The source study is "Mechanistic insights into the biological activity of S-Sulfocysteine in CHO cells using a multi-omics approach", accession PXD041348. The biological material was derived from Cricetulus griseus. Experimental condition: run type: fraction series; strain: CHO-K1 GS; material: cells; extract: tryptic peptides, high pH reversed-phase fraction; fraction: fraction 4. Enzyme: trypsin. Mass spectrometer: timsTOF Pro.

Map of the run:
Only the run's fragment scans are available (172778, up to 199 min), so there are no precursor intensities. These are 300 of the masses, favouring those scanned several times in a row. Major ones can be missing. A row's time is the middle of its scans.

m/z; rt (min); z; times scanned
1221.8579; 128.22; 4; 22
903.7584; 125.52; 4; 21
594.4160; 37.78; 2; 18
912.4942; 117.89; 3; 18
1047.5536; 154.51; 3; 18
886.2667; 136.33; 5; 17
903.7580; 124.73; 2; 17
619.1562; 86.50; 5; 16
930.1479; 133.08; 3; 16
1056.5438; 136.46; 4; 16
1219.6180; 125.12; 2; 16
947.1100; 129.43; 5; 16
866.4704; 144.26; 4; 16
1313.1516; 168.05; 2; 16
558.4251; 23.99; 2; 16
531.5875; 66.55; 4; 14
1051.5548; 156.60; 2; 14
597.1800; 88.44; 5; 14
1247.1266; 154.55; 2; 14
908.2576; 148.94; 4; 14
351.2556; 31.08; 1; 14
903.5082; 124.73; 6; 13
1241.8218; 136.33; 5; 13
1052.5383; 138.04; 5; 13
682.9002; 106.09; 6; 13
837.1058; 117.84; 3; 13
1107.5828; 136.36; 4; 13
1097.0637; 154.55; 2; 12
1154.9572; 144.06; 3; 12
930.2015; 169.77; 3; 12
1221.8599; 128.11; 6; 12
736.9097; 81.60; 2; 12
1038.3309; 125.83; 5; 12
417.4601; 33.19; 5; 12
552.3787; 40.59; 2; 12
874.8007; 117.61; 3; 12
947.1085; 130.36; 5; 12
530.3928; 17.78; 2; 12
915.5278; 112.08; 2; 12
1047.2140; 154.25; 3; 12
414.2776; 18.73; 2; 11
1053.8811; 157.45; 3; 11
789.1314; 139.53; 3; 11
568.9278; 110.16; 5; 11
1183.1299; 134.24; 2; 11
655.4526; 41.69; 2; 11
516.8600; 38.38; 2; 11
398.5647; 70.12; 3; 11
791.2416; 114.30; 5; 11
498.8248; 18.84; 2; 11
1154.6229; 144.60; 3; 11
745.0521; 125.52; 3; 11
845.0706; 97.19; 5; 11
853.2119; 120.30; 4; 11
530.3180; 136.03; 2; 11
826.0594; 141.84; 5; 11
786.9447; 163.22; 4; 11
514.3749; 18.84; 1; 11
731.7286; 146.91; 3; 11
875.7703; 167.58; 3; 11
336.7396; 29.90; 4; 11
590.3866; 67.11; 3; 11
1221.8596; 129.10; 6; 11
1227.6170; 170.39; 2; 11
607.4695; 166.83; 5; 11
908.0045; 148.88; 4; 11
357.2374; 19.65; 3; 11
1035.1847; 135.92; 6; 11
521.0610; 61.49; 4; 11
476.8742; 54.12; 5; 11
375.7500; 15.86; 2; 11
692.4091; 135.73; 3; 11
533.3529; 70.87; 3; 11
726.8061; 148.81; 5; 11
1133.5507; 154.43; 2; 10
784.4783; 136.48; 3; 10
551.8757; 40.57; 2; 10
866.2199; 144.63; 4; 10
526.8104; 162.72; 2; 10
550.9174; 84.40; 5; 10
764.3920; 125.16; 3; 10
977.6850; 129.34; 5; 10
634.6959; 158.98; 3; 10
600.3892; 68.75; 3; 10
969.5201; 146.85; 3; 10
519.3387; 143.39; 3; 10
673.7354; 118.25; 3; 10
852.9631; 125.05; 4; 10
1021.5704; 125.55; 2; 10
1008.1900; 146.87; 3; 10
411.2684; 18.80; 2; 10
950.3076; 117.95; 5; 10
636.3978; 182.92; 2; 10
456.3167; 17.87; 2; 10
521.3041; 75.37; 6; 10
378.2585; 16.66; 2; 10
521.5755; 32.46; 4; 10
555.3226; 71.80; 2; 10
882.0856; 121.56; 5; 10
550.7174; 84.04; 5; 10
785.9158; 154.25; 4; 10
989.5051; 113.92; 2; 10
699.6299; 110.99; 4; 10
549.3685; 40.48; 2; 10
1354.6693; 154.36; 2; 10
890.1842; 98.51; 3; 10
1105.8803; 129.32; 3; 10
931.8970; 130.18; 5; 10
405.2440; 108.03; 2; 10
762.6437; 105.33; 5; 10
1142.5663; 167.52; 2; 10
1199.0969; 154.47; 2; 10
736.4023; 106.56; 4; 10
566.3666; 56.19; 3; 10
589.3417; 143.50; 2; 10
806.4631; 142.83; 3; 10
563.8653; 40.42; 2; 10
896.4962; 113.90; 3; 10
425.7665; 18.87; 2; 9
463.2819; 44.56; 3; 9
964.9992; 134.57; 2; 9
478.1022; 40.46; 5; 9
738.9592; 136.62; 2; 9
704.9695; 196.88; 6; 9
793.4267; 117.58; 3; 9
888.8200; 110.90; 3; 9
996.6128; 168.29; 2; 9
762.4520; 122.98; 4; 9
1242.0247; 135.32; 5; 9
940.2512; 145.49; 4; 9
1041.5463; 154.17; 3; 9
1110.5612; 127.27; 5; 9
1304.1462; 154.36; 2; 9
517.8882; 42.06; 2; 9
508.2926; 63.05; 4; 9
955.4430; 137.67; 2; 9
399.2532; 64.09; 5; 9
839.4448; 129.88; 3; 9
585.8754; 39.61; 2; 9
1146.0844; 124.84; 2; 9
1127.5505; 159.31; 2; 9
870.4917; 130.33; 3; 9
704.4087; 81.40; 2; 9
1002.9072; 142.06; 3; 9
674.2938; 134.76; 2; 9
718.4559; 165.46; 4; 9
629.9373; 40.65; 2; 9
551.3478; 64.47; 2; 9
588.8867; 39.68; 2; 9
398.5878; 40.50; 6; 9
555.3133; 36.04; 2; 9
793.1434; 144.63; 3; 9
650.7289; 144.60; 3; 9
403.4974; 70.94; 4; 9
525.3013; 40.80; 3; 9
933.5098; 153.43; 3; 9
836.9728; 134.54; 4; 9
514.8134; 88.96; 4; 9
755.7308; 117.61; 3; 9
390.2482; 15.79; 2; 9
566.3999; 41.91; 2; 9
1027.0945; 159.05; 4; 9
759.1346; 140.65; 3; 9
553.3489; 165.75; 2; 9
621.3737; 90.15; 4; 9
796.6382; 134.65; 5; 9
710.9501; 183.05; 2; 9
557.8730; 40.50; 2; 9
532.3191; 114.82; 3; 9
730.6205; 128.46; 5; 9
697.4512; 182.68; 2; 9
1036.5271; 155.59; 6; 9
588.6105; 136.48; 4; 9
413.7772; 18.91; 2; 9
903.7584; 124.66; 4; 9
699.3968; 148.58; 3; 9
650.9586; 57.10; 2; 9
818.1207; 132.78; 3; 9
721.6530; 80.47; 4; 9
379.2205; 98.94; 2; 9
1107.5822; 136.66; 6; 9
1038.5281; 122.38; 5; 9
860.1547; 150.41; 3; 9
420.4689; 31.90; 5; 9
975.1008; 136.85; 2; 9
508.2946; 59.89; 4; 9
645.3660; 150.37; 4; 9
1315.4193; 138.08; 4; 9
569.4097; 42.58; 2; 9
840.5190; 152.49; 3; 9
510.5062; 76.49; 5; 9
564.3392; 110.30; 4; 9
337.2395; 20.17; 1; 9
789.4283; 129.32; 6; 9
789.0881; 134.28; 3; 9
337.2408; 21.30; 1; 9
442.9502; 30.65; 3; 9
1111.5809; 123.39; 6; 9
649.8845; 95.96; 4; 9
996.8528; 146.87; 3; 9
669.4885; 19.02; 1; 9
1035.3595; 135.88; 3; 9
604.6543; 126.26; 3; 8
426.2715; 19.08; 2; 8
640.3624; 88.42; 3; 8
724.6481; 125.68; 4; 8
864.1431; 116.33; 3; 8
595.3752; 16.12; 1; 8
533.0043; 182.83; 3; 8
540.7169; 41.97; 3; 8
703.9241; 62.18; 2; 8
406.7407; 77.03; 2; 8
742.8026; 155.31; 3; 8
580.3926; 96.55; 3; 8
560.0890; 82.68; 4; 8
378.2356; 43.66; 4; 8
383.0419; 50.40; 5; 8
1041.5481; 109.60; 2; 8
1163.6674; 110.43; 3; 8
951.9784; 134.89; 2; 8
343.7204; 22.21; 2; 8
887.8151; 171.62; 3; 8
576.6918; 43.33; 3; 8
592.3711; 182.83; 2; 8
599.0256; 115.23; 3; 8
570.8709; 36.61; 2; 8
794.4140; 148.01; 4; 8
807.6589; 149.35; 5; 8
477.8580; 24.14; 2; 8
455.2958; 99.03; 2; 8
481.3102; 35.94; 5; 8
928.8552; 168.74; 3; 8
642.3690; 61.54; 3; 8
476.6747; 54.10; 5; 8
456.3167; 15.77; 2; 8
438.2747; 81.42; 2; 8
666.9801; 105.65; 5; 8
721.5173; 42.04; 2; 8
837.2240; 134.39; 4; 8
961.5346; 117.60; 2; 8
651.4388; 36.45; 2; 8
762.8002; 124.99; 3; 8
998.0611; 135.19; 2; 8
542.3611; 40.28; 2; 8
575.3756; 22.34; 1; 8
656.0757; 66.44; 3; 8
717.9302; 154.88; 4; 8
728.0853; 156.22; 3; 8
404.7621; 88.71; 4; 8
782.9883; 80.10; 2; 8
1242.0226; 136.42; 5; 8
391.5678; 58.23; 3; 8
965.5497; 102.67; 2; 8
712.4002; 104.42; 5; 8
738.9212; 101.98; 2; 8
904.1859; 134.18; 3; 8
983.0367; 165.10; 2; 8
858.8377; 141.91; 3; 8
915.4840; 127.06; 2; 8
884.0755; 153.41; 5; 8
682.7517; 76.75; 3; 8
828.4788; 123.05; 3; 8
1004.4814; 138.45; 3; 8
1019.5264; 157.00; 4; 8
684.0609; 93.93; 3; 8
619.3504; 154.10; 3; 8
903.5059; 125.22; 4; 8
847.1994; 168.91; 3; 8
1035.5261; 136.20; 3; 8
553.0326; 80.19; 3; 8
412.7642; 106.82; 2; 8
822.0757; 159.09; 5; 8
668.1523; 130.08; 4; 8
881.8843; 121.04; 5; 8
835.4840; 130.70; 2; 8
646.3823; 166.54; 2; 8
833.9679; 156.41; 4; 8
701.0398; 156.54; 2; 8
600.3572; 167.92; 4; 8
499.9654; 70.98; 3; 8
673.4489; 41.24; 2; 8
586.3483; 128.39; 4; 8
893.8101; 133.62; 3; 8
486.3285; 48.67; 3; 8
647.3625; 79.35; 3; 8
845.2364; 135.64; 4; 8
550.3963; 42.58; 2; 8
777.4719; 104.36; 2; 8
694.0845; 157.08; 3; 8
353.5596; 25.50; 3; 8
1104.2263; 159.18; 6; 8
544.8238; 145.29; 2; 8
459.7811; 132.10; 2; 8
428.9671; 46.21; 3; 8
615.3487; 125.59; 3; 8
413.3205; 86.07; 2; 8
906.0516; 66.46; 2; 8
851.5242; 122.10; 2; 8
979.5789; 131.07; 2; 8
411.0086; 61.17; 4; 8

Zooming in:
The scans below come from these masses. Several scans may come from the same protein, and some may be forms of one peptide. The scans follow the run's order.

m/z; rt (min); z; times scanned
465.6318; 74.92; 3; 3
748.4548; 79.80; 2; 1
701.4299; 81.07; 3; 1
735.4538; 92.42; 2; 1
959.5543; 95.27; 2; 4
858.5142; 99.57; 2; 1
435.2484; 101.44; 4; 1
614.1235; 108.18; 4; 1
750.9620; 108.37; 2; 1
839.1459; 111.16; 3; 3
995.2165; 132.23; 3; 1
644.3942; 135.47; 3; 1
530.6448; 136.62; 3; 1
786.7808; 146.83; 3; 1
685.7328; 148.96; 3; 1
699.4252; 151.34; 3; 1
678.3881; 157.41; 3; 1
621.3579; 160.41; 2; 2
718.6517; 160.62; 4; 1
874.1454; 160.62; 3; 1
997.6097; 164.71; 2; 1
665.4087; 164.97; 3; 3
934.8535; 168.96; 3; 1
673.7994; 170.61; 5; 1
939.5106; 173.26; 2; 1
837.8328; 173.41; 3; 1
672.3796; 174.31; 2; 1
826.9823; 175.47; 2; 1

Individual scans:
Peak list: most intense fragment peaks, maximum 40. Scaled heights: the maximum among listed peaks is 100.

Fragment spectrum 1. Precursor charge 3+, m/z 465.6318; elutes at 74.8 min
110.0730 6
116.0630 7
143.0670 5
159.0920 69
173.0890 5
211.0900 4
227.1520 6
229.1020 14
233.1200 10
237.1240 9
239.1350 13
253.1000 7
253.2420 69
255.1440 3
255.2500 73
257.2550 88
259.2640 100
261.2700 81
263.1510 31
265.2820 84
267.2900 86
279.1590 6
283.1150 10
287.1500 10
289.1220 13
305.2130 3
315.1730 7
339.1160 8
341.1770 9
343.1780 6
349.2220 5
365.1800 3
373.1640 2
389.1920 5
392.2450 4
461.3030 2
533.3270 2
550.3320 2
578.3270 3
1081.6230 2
Call: unidentified

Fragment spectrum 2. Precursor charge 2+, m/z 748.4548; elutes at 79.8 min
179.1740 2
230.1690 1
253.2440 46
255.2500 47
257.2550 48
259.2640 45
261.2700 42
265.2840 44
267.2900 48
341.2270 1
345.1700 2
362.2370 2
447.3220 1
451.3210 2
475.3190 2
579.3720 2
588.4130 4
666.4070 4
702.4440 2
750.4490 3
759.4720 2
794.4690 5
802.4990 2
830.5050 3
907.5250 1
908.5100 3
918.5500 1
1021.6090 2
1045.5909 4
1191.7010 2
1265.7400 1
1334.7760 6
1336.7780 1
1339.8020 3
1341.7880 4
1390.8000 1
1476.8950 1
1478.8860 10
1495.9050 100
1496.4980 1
Call: (tmtpro)-GLLNGASQK(tmtpro) (confidence 90%)
Source protein: Splicing factor 3B subunit 3 (Sf3b3, G3HAF4)
Annotation:
m/z 362.2370: b1
m/z 447.3220: a2
m/z 451.3210: y1
m/z 475.3190: b2
m/z 579.3720: y2
m/z 588.4130: b3
m/z 666.4070: y3
m/z 702.4440: b4
m/z 759.4720: b5
m/z 794.4690: y5
m/z 830.5050: b6
m/z 908.5100: y6
m/z 1021.6090: y7
m/z 1045.5909: b8
m/z 1495.9050: parent

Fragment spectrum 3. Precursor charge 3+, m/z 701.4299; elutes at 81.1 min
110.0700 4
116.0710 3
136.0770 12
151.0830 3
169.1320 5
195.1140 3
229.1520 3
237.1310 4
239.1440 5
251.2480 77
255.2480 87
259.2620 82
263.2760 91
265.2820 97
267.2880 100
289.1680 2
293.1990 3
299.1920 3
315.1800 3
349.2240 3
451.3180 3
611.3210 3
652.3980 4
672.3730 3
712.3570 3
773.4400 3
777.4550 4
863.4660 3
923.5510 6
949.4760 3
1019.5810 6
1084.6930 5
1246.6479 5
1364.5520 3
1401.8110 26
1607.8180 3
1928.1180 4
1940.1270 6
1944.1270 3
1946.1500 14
Call: (tmtpro)-ALYK(tmtpro)PNQEVK(tmtpro) (confidence 90%)
Source protein: CD109 antigen (H671_4g11682, A0A061I994)
Annotation:
m/z 136.0770: imm(Y)
m/z 451.3180: y1
m/z 652.3980: b3
m/z 1084.6930: b4

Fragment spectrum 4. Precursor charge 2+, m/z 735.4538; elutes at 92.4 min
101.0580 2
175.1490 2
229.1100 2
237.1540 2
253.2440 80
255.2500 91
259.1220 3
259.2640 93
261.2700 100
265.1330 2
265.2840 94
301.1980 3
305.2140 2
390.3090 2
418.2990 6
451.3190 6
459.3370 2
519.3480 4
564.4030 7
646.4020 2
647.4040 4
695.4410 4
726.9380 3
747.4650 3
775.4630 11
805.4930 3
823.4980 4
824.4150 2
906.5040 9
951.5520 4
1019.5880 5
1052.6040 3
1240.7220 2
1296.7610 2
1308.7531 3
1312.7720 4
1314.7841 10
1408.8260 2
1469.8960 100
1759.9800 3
Call: (tmtpro)-LTQQMIK(tmtpro) (confidence 90%)
Source protein: Rho-associated protein kinase (Rock2, A0A8C2MBP2)
Annotation:
m/z 305.2140: tag ion
m/z 390.3090: a1
m/z 418.2990: b1
m/z 451.3190: y1
m/z 519.3480: b2
m/z 564.4030: y2
m/z 647.4040: b3
m/z 695.4410: y3
m/z 726.9380: parent-NH3²⁺
m/z 747.4650: a4
m/z 775.4630: b4
m/z 805.4930: y4-H2O
m/z 823.4980: y4
m/z 906.5040: b5
m/z 951.5520: y5
m/z 1019.5880: b6
m/z 1052.6040: y6
m/z 1469.8960: parent

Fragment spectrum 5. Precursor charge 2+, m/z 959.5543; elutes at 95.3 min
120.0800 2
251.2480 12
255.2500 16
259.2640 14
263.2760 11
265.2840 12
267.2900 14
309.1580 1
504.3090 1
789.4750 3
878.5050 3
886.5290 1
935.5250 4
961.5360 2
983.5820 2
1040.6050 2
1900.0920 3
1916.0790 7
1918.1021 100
Call: (tmtpro)-QAGGFLGPPPPSGK(tmtpro) (confidence 90%)
Source protein: Calcium load-activated calcium channel (Tmco1, A0A8C2N2F2)
Annotation:
m/z 120.0800: imm(F)
m/z 504.3090: b2
m/z 789.4750: y5
m/z 878.5050: b6
m/z 886.5290: y6
m/z 935.5250: b7
m/z 983.5820: y7
m/z 1040.6050: y8
m/z 1918.1021: parent

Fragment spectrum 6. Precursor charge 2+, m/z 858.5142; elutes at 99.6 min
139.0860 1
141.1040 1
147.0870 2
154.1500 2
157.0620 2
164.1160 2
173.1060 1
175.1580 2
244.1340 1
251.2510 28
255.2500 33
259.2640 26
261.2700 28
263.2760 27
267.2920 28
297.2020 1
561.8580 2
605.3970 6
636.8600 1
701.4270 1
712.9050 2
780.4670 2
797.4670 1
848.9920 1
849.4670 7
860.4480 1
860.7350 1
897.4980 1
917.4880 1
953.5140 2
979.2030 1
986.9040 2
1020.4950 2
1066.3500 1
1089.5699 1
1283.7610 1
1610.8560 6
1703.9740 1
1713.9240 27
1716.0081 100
Call: (tmtpro)-QYLSTTLGPK(tmtpro) (confidence 90%)
Source protein: Transcription factor E3 isoform X1 (Tfe3, A0A9J7JT36)
Annotation:
m/z 605.3970: y3
m/z 897.4980: b5
m/z 1283.7610: y9
m/z 1716.0081: parent

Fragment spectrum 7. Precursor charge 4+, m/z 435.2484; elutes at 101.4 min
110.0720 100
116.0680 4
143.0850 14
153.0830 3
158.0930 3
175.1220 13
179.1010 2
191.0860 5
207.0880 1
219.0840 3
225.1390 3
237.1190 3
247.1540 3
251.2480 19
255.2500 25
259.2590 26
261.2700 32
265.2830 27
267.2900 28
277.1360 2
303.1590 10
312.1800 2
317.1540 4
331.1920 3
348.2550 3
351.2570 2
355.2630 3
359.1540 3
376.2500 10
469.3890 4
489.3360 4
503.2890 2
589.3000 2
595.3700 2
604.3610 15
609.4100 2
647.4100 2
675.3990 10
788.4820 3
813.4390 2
Call: (tmtpro)-ALDAIHSMGLIHR (confidence 99%)
Source protein: Rho-associated protein kinase (Rock2, A0A8C2MBP2)
Annotation:
m/z 110.0720: imm(H)
m/z 158.0930: y1-NH3
m/z 175.1220: y1
m/z 312.1800: y2
m/z 348.2550: a1
m/z 376.2500: b1
m/z 489.3360: b2
m/z 595.3700: y5
m/z 604.3610: b3
m/z 675.3990: b4
m/z 788.4820: b5
m/z 813.4390: y7

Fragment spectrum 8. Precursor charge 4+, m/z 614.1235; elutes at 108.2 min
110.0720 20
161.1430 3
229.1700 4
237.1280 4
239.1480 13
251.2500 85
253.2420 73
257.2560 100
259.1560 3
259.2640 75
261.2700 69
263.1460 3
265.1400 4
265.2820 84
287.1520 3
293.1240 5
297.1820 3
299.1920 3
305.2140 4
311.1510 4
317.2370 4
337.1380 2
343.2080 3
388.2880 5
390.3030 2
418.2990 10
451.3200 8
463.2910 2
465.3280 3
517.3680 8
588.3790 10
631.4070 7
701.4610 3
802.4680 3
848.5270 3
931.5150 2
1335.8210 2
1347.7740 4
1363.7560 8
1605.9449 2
Call: (tmtpro)-LVNNGEK(tmtpro)LEFLHK(tmtpro) (confidence 90%)
Source protein: Splicing factor 3B subunit 3 (Sf3b3, G3HAF4)
Annotation:
m/z 110.0720: imm(H)
m/z 305.2140: tag ion
m/z 390.3030: a1
m/z 418.2990: b1
m/z 451.3200: y1
m/z 517.3680: b2
m/z 588.3790: y2
m/z 631.4070: b3
m/z 701.4610: y3
m/z 802.4680: b5
m/z 848.5270: y4
m/z 931.5150: b6
m/z 1605.9449: b9

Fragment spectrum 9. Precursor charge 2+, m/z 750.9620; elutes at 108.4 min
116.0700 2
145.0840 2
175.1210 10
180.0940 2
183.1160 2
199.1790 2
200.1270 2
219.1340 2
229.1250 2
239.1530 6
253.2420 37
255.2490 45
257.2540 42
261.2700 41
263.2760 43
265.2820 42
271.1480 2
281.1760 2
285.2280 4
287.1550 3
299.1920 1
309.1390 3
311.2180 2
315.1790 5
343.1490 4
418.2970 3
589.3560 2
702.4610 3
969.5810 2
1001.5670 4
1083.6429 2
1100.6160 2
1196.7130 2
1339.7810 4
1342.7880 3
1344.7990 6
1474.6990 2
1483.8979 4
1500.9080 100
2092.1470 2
Call: (tmtpro)-NIGLQNGVLLR (confidence 50%)
Source protein: Splicing factor 3B subunit 3 (Sf3b3, G3HAF4), if the peptide is right
Annotation:
m/z 175.1210: y1
m/z 589.3560: b3
m/z 969.5810: y9
m/z 1001.5670: b7
m/z 1196.7130: b9-NH3

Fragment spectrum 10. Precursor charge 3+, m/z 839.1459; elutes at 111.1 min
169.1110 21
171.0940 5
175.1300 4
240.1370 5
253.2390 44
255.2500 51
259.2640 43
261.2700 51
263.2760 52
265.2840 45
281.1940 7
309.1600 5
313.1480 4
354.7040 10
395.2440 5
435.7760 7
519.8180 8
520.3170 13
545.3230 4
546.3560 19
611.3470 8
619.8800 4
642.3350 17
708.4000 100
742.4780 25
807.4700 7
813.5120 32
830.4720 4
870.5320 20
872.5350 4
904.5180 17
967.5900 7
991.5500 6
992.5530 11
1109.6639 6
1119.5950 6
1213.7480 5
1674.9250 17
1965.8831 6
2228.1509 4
Call: (tmtpro)-QIPVAGPAAVTSQSPVPC(cam)K(tmtpro) (confidence 99%)
Source protein: Regulator of MON1-CCZ1 complex (Rmc1, A0A3L7I2J4)
Annotation:
m/z 313.1480: internal QSP
m/z 354.7040: y3²⁺
m/z 546.3560: b2
m/z 611.3470: y2
m/z 708.4000: y3
m/z 742.4780: b4
m/z 807.4700: y4
m/z 813.5120: b5
m/z 870.5320: b6
m/z 904.5180: y5
m/z 967.5900: b7
m/z 991.5500: y6
m/z 1109.6639: b9
m/z 1119.5950: y7

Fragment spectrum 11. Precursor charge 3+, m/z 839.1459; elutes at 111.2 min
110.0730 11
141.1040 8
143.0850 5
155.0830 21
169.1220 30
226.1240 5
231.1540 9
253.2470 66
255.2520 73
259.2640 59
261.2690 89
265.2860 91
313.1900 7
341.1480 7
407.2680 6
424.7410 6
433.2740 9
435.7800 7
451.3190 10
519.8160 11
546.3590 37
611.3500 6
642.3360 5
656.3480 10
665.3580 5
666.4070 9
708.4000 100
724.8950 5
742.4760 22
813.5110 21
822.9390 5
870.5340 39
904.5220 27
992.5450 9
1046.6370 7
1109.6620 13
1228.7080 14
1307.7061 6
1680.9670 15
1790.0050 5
The same precursor as scan 10 and at about the same time. The peaks in common include that scan's b2, b4, b5, b6, b9, y2, y3 and y5.
Call: (tmtpro)-QIPVAGPAAVTSQSPVPC(cam)K(tmtpro) (confidence 99%)
Source protein: Regulator of MON1-CCZ1 complex (Rmc1, A0A3L7I2J4)
Annotation:
m/z 433.2740: b1
m/z 451.3190: y1
m/z 546.3590: b2
m/z 611.3500: y2
m/z 708.4000: y3
m/z 742.4760: b4
m/z 813.5110: b5
m/z 870.5340: b6
m/z 904.5220: y5
m/z 1109.6620: b9
m/z 1790.0050: b16-H2O

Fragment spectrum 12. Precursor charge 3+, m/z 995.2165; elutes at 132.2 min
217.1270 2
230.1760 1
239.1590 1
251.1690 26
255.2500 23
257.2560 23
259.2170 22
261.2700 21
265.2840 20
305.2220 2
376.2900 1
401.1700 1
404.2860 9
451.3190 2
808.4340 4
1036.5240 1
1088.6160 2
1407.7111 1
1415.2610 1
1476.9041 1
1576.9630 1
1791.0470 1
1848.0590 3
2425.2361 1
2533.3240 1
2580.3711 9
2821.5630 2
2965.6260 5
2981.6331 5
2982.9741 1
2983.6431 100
Call: (tmtpro)-VPFC(cam)PMVGSEVYSTEIK(tmtpro)K(tmtpro) (confidence 90%)
Source protein: RuvB-like helicase (Ruvbl1, G3HIC5)
Annotation:
m/z 376.2900: a1
m/z 404.2860: b1
m/z 451.3190: y1
m/z 808.4340: b4
m/z 1036.5240: b6
m/z 1088.6160: y14²⁺
m/z 1476.9041: y7
m/z 2533.3240: b17
m/z 2580.3711: y17
m/z 2983.6431: parent

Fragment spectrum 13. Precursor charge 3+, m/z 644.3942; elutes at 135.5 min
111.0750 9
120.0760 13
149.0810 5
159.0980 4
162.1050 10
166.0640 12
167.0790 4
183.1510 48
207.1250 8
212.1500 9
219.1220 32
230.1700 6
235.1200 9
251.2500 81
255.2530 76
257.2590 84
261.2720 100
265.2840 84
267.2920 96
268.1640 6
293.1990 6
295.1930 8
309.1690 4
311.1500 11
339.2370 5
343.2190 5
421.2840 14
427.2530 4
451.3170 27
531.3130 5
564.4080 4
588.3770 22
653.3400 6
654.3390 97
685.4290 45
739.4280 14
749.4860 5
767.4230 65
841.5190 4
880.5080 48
Call: (tmtpro)-FSDILPLGVPHK(tmtpro) (confidence 50%); else (tmtpro)-FSDLIPIGVPHK(tmtpro) (confidence 50%)
Leucine and isoleucine cannot be told apart here.
Source protein: Cytochrome P450 (LOC100750508, G3I0F2)
Annotation under the best match:
m/z 268.1640: internal PLG
m/z 343.2190: y3²⁺
m/z 451.3170: y1
m/z 588.3770: y2
m/z 654.3390: b3
m/z 685.4290: y3
m/z 739.4280: a4
m/z 767.4230: b4
m/z 841.5190: y5
m/z 880.5080: b5

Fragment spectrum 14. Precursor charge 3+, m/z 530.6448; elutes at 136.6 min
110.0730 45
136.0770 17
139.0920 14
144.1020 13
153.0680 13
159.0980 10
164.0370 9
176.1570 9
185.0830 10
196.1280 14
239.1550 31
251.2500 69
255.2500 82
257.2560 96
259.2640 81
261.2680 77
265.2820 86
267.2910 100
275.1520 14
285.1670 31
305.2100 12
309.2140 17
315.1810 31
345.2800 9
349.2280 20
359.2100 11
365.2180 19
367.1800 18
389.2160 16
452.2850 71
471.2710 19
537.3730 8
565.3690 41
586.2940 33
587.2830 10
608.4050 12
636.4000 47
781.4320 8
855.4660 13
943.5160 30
Call: (tmtpro)-FLAVGLVDNT(-h2o)VR (confidence 80%)
Source protein: Splicing factor 3B subunit 3 (Sf3b3, G3HAF4), if the peptide is right
Annotation:
m/z 452.2850: b1
m/z 471.2710: y4
m/z 537.3730: a2
m/z 565.3690: b2
m/z 586.2940: y5
m/z 608.4050: a3
m/z 636.4000: b3
m/z 781.4320: y7-NH3
m/z 855.4660: y8

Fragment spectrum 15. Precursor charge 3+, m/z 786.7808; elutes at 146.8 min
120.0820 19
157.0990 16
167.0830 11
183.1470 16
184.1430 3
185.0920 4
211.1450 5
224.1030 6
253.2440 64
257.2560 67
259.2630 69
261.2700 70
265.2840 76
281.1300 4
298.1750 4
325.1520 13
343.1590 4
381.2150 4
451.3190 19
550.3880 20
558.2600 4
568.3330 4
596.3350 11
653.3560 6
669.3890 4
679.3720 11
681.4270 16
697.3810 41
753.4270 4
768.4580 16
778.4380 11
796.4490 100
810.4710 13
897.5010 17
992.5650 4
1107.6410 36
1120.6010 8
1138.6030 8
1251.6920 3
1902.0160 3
Call: (tmtpro)-SGFTVPSGTIPLSEMVK(tmtpro) (confidence 99%)
Source protein: CD109 antigen (H671_4g11682, A0A061I994)
Annotation:
m/z 120.0820: imm(F)
m/z 167.0830: internal PS-H2O
m/z 183.1470: internal IP-CO
m/z 185.0920: internal PS
m/z 211.1450: internal IP
m/z 298.1750: internal TVP
m/z 343.1590: internal PSGT
m/z 451.3190: y1
m/z 550.3880: y2
m/z 558.2600: internal PLSEM
m/z 596.3350: b3
m/z 669.3890: a4
m/z 679.3720: b4-H2O
m/z 681.4270: y3
m/z 697.3810: b4
m/z 768.4580: a5
m/z 778.4380: b5-H2O
m/z 796.4490: b5
m/z 810.4710: y4
m/z 897.5010: y5
m/z 992.5650: y6-H2O
m/z 1107.6410: y7
m/z 1120.6010: b9-H2O
m/z 1138.6030: b9
m/z 1251.6920: b10

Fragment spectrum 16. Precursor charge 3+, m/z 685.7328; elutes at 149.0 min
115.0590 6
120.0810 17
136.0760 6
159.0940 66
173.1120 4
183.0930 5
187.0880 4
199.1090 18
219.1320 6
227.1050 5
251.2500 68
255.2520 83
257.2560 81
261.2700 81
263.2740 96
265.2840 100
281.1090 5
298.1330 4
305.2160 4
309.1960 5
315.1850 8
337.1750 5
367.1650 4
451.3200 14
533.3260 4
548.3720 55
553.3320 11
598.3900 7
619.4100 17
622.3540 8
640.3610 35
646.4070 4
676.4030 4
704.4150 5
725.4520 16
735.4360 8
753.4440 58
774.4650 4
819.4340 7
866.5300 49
Call: (tmtpro)-TFSLIPEASWAPK(tmtpro) (confidence 99%)
Source protein: CD109 antigen (H671_4g11682, A0A061I994)
Annotation:
m/z 120.0810: imm(F)
m/z 159.0940: imm(W)
m/z 305.2160: tag ion
m/z 451.3200: y1
m/z 548.3720: y2
m/z 553.3320: b2
m/z 619.4100: y3
m/z 622.3540: b3-H2O
m/z 640.3610: b3
m/z 725.4520: a4
m/z 735.4360: b4-H2O
m/z 753.4440: b4
m/z 866.5300: b5

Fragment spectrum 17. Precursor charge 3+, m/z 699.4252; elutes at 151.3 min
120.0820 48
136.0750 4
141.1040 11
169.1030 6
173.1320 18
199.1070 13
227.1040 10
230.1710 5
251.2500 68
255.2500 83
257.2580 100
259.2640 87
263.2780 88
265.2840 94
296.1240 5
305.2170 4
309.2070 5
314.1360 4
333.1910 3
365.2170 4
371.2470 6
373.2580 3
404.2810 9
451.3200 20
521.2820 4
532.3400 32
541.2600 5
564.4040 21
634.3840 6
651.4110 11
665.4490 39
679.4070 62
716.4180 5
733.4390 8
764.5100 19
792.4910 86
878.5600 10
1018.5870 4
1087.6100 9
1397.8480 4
Call: (tmtpro)-VQFLPESINVTLK(tmtpro) (confidence 99%)
Source protein: NudC domain-containing protein 1 (Nudcd1, A0A9J7GJA2)
Annotation:
m/z 120.0820: imm(F)
m/z 296.1240: internal PES-H2O
m/z 314.1360: internal PES
m/z 404.2810: b1
m/z 451.3200: y1
m/z 532.3400: b2
m/z 541.2600: internal PESIN
m/z 564.4040: y2
m/z 651.4110: a3
m/z 665.4490: y3
m/z 679.4070: b3
m/z 764.5100: y4
m/z 792.4910: b4
m/z 878.5600: y5
m/z 1018.5870: b6
m/z 1087.6100: b7-H2O

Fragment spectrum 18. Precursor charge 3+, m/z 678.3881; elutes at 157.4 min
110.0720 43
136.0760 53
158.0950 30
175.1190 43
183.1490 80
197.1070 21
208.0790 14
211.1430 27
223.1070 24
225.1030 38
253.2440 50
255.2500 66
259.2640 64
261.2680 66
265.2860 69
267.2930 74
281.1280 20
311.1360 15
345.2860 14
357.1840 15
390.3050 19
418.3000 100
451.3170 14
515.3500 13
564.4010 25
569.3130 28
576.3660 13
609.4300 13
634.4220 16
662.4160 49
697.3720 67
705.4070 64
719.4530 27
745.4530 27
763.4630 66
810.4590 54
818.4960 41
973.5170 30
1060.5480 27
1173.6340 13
Call: (tmtpro)-LPFTPLSYIQGLSHR (confidence 99%)
Source protein: Calcium load-activated calcium channel (Tmco1, A0A8C2N2F2)
Annotation:
m/z 110.0720: imm(H)
m/z 136.0760: imm(Y)
m/z 158.0950: y1-NH3
m/z 175.1190: y1
m/z 183.1490: internal PL-CO
m/z 211.1430: internal PL
m/z 390.3050: a1
m/z 418.3000: b1
m/z 515.3500: b2
m/z 569.3130: y5
m/z 634.4220: a3
m/z 662.4160: b3
m/z 697.3720: y6
m/z 745.4530: b4-H2O
m/z 763.4630: b4
m/z 810.4590: y7
m/z 973.5170: y8
m/z 1060.5480: y9
m/z 1173.6340: y10

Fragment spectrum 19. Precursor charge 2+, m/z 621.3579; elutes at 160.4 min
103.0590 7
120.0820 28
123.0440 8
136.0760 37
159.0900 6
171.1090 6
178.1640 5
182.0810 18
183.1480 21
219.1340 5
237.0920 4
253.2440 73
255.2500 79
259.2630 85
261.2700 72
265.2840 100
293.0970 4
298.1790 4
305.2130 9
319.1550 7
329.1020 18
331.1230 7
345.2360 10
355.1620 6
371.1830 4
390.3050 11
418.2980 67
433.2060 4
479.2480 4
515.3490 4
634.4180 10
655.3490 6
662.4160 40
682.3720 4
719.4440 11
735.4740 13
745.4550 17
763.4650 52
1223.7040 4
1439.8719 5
Relative to scan 18, the neutral mass is about 791.44 Da lighter. The peaks in common include scan 18's b1, b2, b3 and b4. Moved by the same mass: that scan's y8 to 182.0810 (y1 here).
Call: (tmtpro)-LPFTPLSY (confidence 95%)
Source protein: Calcium load-activated calcium channel (Tmco1, A0A8C2N2F2)
Annotation:
m/z 120.0820: imm(F)
m/z 136.0760: imm(Y)
m/z 182.0810: y1
m/z 305.2130: tag ion
m/z 390.3050: a1
m/z 418.2980: b1
m/z 479.2480: y4
m/z 515.3490: b2
m/z 634.4180: a3
m/z 662.4160: b3
m/z 735.4740: a4
m/z 745.4550: b4-H2O
m/z 763.4650: b4

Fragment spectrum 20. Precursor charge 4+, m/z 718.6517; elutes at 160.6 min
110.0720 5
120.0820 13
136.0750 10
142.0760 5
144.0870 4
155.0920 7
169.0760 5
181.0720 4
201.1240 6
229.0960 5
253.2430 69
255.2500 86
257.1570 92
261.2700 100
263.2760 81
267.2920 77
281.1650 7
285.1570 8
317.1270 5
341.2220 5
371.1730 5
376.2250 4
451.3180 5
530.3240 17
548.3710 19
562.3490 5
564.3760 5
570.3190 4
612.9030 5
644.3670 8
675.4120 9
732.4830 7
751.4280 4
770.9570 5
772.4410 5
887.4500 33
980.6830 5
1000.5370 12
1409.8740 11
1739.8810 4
Call: (tmtpro)-PQGGQDILSMMGQLMK(tmtpro)PK(tmtpro) (confidence 99%)
Source protein: RuvB-like helicase (Ruvbl1, G3HIC5)
Annotation:
m/z 451.3180: y1
m/z 530.3240: b2
m/z 548.3710: y2
m/z 570.3190: b3-NH3
m/z 612.9030: y5²⁺
m/z 644.3670: b4
m/z 770.9570: y8²⁺
m/z 887.4500: b6
m/z 1000.5370: b7
m/z 1409.8740: y7

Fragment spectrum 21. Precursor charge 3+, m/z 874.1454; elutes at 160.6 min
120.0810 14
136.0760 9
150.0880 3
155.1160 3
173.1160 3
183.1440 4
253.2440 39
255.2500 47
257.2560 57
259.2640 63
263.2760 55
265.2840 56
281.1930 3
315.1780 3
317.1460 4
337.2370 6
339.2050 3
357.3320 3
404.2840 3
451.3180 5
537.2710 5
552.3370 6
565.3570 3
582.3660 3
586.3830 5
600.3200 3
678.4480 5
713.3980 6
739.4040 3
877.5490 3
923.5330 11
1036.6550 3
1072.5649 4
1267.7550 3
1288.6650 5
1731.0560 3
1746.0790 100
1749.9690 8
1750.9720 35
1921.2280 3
Call: (tmtpro)-AFTDYNGLPFSPNTLLNK(tmtpro) (confidence 55%)
Source protein: Cytochrome P450 (LOC100750508, G3I0F2), if the peptide is right
Annotation:
m/z 120.0810: imm(F)
m/z 136.0760: imm(Y)
m/z 451.3180: y1
m/z 552.3370: y7²⁺
m/z 565.3570: y2
m/z 678.4480: y3
m/z 739.4040: b4

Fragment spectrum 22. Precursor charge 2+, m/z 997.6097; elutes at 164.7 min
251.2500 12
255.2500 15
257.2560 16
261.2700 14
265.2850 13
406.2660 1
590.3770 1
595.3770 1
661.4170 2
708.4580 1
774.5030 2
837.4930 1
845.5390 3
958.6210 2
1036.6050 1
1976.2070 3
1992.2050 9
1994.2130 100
Call: (tmtpro)-TALALAIAQELGSK(tmtpro) (confidence 90%)
Source protein: RuvB-like helicase (Ruvbl1, G3HIC5)
Annotation:
m/z 406.2660: b1
m/z 590.3770: b3
m/z 595.3770: y3
m/z 661.4170: b4
m/z 708.4580: y4
m/z 774.5030: b5
m/z 837.4930: y5
m/z 845.5390: b6
m/z 958.6210: b7
m/z 1036.6050: y7
m/z 1994.2130: parent

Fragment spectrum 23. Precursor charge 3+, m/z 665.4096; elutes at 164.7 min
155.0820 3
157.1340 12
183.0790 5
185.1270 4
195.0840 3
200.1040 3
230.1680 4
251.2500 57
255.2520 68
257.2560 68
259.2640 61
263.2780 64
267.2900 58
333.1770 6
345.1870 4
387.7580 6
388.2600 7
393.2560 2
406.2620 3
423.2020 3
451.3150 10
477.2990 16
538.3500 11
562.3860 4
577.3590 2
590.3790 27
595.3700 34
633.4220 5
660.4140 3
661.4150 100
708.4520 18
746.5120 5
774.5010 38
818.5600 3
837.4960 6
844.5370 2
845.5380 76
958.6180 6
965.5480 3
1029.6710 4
Same neutral mass as scan 22, in a different charge state and at about the same time. Recurring here: that scan's b3, b4, b5, b6, b7, y3, y4 and y5.
Call: (tmtpro)-TALALAIAQELGSK(tmtpro) (confidence 99%)
Source protein: RuvB-like helicase (Ruvbl1, G3HIC5)
Annotation:
m/z 157.1340: internal AL-CO
m/z 185.1270: internal AL
m/z 200.1040: internal AQ
m/z 406.2620: b1
m/z 451.3150: y1
m/z 477.2990: b2
m/z 538.3500: y2
m/z 562.3860: a3
m/z 577.3590: y3-H2O
m/z 590.3790: b3
m/z 595.3700: y3
m/z 633.4220: a4
m/z 661.4150: b4
m/z 708.4520: y4
m/z 774.5010: b5
m/z 837.4960: y5
m/z 845.5380: b6
m/z 958.6180: b7
m/z 965.5480: y6
m/z 1029.6710: b8

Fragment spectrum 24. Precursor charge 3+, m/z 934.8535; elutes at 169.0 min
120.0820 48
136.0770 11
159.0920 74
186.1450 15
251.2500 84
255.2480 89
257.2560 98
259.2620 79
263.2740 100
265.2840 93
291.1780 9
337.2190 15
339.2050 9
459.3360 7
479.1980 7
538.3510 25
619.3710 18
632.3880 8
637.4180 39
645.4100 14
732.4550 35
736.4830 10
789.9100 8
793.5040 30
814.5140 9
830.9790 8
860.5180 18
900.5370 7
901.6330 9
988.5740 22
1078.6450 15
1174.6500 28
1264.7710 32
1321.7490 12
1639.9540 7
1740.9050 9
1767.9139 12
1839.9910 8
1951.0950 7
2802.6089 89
Call: (tmtpro)-SNLIQQWFFQQGDLGVVSK(tmtpro) (confidence 99%)
Source protein: CD109 antigen (H671_4g11682, A0A061I994)
Annotation:
m/z 120.0820: imm(F)
m/z 159.0920: imm(W)
m/z 538.3510: y2
m/z 619.3710: b3
m/z 637.4180: y3
m/z 732.4550: b4
m/z 736.4830: y4
m/z 793.5040: y5
m/z 860.5180: b5
m/z 988.5740: b6
m/z 1078.6450: y8
m/z 1174.6500: b7

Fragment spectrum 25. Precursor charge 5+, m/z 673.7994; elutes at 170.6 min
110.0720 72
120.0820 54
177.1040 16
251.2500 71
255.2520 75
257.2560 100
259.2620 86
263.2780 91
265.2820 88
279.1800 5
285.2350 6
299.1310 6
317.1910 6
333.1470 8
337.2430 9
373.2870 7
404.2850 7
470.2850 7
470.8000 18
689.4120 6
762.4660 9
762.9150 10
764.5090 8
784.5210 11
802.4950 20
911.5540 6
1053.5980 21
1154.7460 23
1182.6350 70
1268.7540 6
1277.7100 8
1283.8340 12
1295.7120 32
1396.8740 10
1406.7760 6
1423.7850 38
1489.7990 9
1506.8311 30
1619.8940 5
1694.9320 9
Call: no confident match

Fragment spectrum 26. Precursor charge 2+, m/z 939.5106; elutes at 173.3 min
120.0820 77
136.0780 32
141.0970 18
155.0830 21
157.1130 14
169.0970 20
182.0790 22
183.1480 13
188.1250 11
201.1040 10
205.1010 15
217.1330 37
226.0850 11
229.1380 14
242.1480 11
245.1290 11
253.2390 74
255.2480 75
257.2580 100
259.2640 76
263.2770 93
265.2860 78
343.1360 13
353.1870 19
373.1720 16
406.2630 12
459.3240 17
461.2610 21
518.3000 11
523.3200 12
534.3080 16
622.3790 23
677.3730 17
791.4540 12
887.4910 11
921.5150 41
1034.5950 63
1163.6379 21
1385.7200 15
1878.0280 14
Call: (tmtpro)-AFVGNQLPFIGFTY (confidence 70%)
Source protein: Rho-associated protein kinase (Rock2, A0A8C2MBP2), if the peptide is right
Annotation:
m/z 120.0820: imm(F)
m/z 136.0780: imm(Y)
m/z 182.0790: y1
m/z 523.3200: b2
m/z 622.3790: b3
m/z 921.5150: b6
m/z 1034.5950: b7

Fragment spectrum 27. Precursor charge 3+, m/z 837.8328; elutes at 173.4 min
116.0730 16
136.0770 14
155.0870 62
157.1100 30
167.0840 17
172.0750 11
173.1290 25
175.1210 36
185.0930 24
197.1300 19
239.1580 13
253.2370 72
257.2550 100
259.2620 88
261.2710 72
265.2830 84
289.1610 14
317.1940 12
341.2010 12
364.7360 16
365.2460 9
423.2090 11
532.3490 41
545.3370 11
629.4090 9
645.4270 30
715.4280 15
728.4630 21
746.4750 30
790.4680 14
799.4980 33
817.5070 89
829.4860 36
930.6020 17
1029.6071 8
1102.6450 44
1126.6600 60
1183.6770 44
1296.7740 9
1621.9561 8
Call: (tmtpro)-VQITAIGDILGPSINGLGSLIR (confidence 99%)
Source protein: CD109 antigen (H671_4g11682, A0A061I994)
Annotation:
m/z 157.1100: y1-H2O
m/z 175.1210: y1
m/z 532.3490: b2
m/z 545.3370: y5
m/z 645.4270: b3
m/z 728.4630: b4-H2O
m/z 746.4750: b4
m/z 799.4980: b5-H2O
m/z 817.5070: b5
m/z 829.4860: y8
m/z 930.6020: b6
m/z 1029.6071: y10
m/z 1102.6450: b8
m/z 1126.6600: y11
m/z 1183.6770: y12
m/z 1296.7740: y13

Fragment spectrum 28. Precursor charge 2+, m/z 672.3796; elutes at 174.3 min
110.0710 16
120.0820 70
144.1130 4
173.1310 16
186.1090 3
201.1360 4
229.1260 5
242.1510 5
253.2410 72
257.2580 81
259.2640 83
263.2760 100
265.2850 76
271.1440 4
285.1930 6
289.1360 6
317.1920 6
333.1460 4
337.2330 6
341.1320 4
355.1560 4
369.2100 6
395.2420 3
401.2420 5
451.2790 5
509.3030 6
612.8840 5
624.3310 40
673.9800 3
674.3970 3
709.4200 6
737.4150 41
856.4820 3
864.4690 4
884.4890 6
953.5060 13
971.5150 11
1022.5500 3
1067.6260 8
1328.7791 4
Call: (tmtpro)-FGDLFSLQL (confidence 98%)
Source protein: Cytochrome P450 (LOC100750508, G3I0F2)
Annotation:
m/z 120.0820: imm(F)
m/z 242.1510: y2-H2O
m/z 509.3030: b2
m/z 624.3310: b3
m/z 709.4200: a4
m/z 737.4150: b4
m/z 884.4890: b5
m/z 953.5060: b6-H2O
m/z 971.5150: b6

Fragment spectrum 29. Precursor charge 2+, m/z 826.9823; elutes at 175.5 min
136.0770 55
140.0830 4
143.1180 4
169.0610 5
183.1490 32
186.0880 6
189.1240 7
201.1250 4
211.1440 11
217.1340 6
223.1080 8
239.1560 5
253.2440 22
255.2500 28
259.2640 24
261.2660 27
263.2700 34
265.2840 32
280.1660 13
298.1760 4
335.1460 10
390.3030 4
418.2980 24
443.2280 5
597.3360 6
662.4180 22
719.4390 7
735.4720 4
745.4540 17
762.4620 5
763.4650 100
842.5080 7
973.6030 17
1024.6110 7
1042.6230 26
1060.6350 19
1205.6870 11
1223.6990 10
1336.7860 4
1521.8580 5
Relative to scan 18, the neutral mass is about 380.19 Da lighter. The peaks in common include scan 18's b1, b3 and b4. Moved by the same mass: that scan's y5 to 189.1240 (y2 here).
Call: (tmtpro)-LPFTPLSYIQGL (confidence 99%)
Source protein: Calcium load-activated calcium channel (Tmco1, A0A8C2N2F2)
Annotation:
m/z 136.0770: imm(Y)
m/z 183.1490: internal PL-CO
m/z 186.0880: internal QG
m/z 189.1240: y2
m/z 201.1250: internal LS
m/z 211.1440: internal PL
m/z 280.1660: internal PLS-H2O
m/z 298.1760: internal PLS
m/z 390.3030: a1
m/z 418.2980: b1
m/z 443.2280: internal PFTP
m/z 662.4180: b3
m/z 735.4720: a4
m/z 745.4540: b4-H2O
m/z 763.4650: b4
m/z 842.5080: b5-H2O
m/z 973.6030: b6
m/z 1042.6230: b7-H2O
m/z 1060.6350: b7
m/z 1205.6870: b8-H2O
m/z 1223.6990: b8
m/z 1336.7860: b9
m/z 1521.8580: b11

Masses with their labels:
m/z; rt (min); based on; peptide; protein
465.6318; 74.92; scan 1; not assigned; -
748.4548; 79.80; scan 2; (tmtpro)-GLLNGASQK(tmtpro); Sf3b3
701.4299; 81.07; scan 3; (tmtpro)-ALYK(tmtpro)PNQEVK(tmtpro); CD109 antigen (A0A061I994)
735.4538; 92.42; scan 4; (tmtpro)-LTQQMIK(tmtpro); Rock2
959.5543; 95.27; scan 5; (tmtpro)-QAGGFLGPPPPSGK(tmtpro); Tmco1
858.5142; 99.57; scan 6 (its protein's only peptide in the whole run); (tmtpro)-QYLSTTLGPK(tmtpro); Tfe3 (rests on one peptide)
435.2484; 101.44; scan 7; (tmtpro)-ALDAIHSMGLIHR; Rock2
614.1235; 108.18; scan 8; (tmtpro)-LVNNGEK(tmtpro)LEFLHK(tmtpro); Sf3b3
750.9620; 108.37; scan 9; (tmtpro)-NIGLQNGVLLR (uncertain); Sf3b3, if the peptide is right
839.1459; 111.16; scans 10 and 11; (tmtpro)-QIPVAGPAAVTSQSPVPC(cam)K(tmtpro); Rmc1
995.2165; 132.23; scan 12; (tmtpro)-VPFC(cam)PMVGSEVYSTEIK(tmtpro)K(tmtpro); Ruvbl1
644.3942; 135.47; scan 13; (tmtpro)-FSDILPLGVPHK(tmtpro) (I or L uncertain); Cytochrome P450 (G3I0F2)
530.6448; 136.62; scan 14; (tmtpro)-FLAVGLVDNT(-h2o)VR (uncertain); Sf3b3, if the peptide is right
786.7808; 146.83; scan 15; (tmtpro)-SGFTVPSGTIPLSEMVK(tmtpro); CD109 antigen (A0A061I994)
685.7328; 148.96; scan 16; (tmtpro)-TFSLIPEASWAPK(tmtpro); CD109 antigen (A0A061I994)
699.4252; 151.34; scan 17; (tmtpro)-VQFLPESINVTLK(tmtpro); Nudcd1
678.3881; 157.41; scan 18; (tmtpro)-LPFTPLSYIQGLSHR; Tmco1
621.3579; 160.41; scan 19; (tmtpro)-LPFTPLSY; Tmco1
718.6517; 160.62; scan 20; (tmtpro)-PQGGQDILSMMGQLMK(tmtpro)PK(tmtpro); Ruvbl1
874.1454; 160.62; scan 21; (tmtpro)-AFTDYNGLPFSPNTLLNK(tmtpro) (uncertain); Cytochrome P450 (G3I0F2), if the peptide is right
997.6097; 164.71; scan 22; (tmtpro)-TALALAIAQELGSK(tmtpro); Ruvbl1
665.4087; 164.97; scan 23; (tmtpro)-TALALAIAQELGSK(tmtpro); Ruvbl1
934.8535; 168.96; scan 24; (tmtpro)-SNLIQQWFFQQGDLGVVSK(tmtpro); CD109 antigen (A0A061I994)
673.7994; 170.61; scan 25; not assigned; -
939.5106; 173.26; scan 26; (tmtpro)-AFVGNQLPFIGFTY (uncertain); Rock2, if the peptide is right
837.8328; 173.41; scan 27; (tmtpro)-VQITAIGDILGPSINGLGSLIR; CD109 antigen (A0A061I994)
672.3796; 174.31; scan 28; (tmtpro)-FGDLFSLQL; Cytochrome P450 (G3I0F2)
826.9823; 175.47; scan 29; (tmtpro)-LPFTPLSYIQGL; Tmco1

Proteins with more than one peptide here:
- Scans 2 and 8: 2 peptides of Splicing factor 3B subunit 3 (Sf3b3, G3HAF4). These scans cover residues 930-942 and 1080-1088 of its 1217 residues. Scans 9 and 14 may belong here too.
- Scans 3, 15, 16, 24 and 27: 5 peptides of CD109 antigen (H671_4g11682, A0A061I994). These scans cover residues 133-142, 168-186, 511-523, 890-911 and 1317-1333 of its 1503 residues.
- Scans 4 and 7: 2 peptides of Rho-associated protein kinase (Rock2, A0A8C2MBP2). These scans cover residues 201-213 and 1077-1083 of its 1388 residues. Scan 26 may belong here too.
- Scans 5, 18, 19 and 29: 4 peptides of Calcium load-activated calcium channel (Tmco1, A0A8C2N2F2). These scans cover residues 117-131 and 173-186 of its 188 residues.
- Scans 12, 20, 22 and 23: 3 peptides of RuvB-like helicase (Ruvbl1, G3HIC5). These scans cover residues 77-108 and 250-267 of its 456 residues.
- Scans 13 and 28: 2 peptides of Cytochrome P450 (LOC100750508, G3I0F2). These scans cover residues 68-76 and 369-380 of its 500 residues. Scan 21 may belong here too.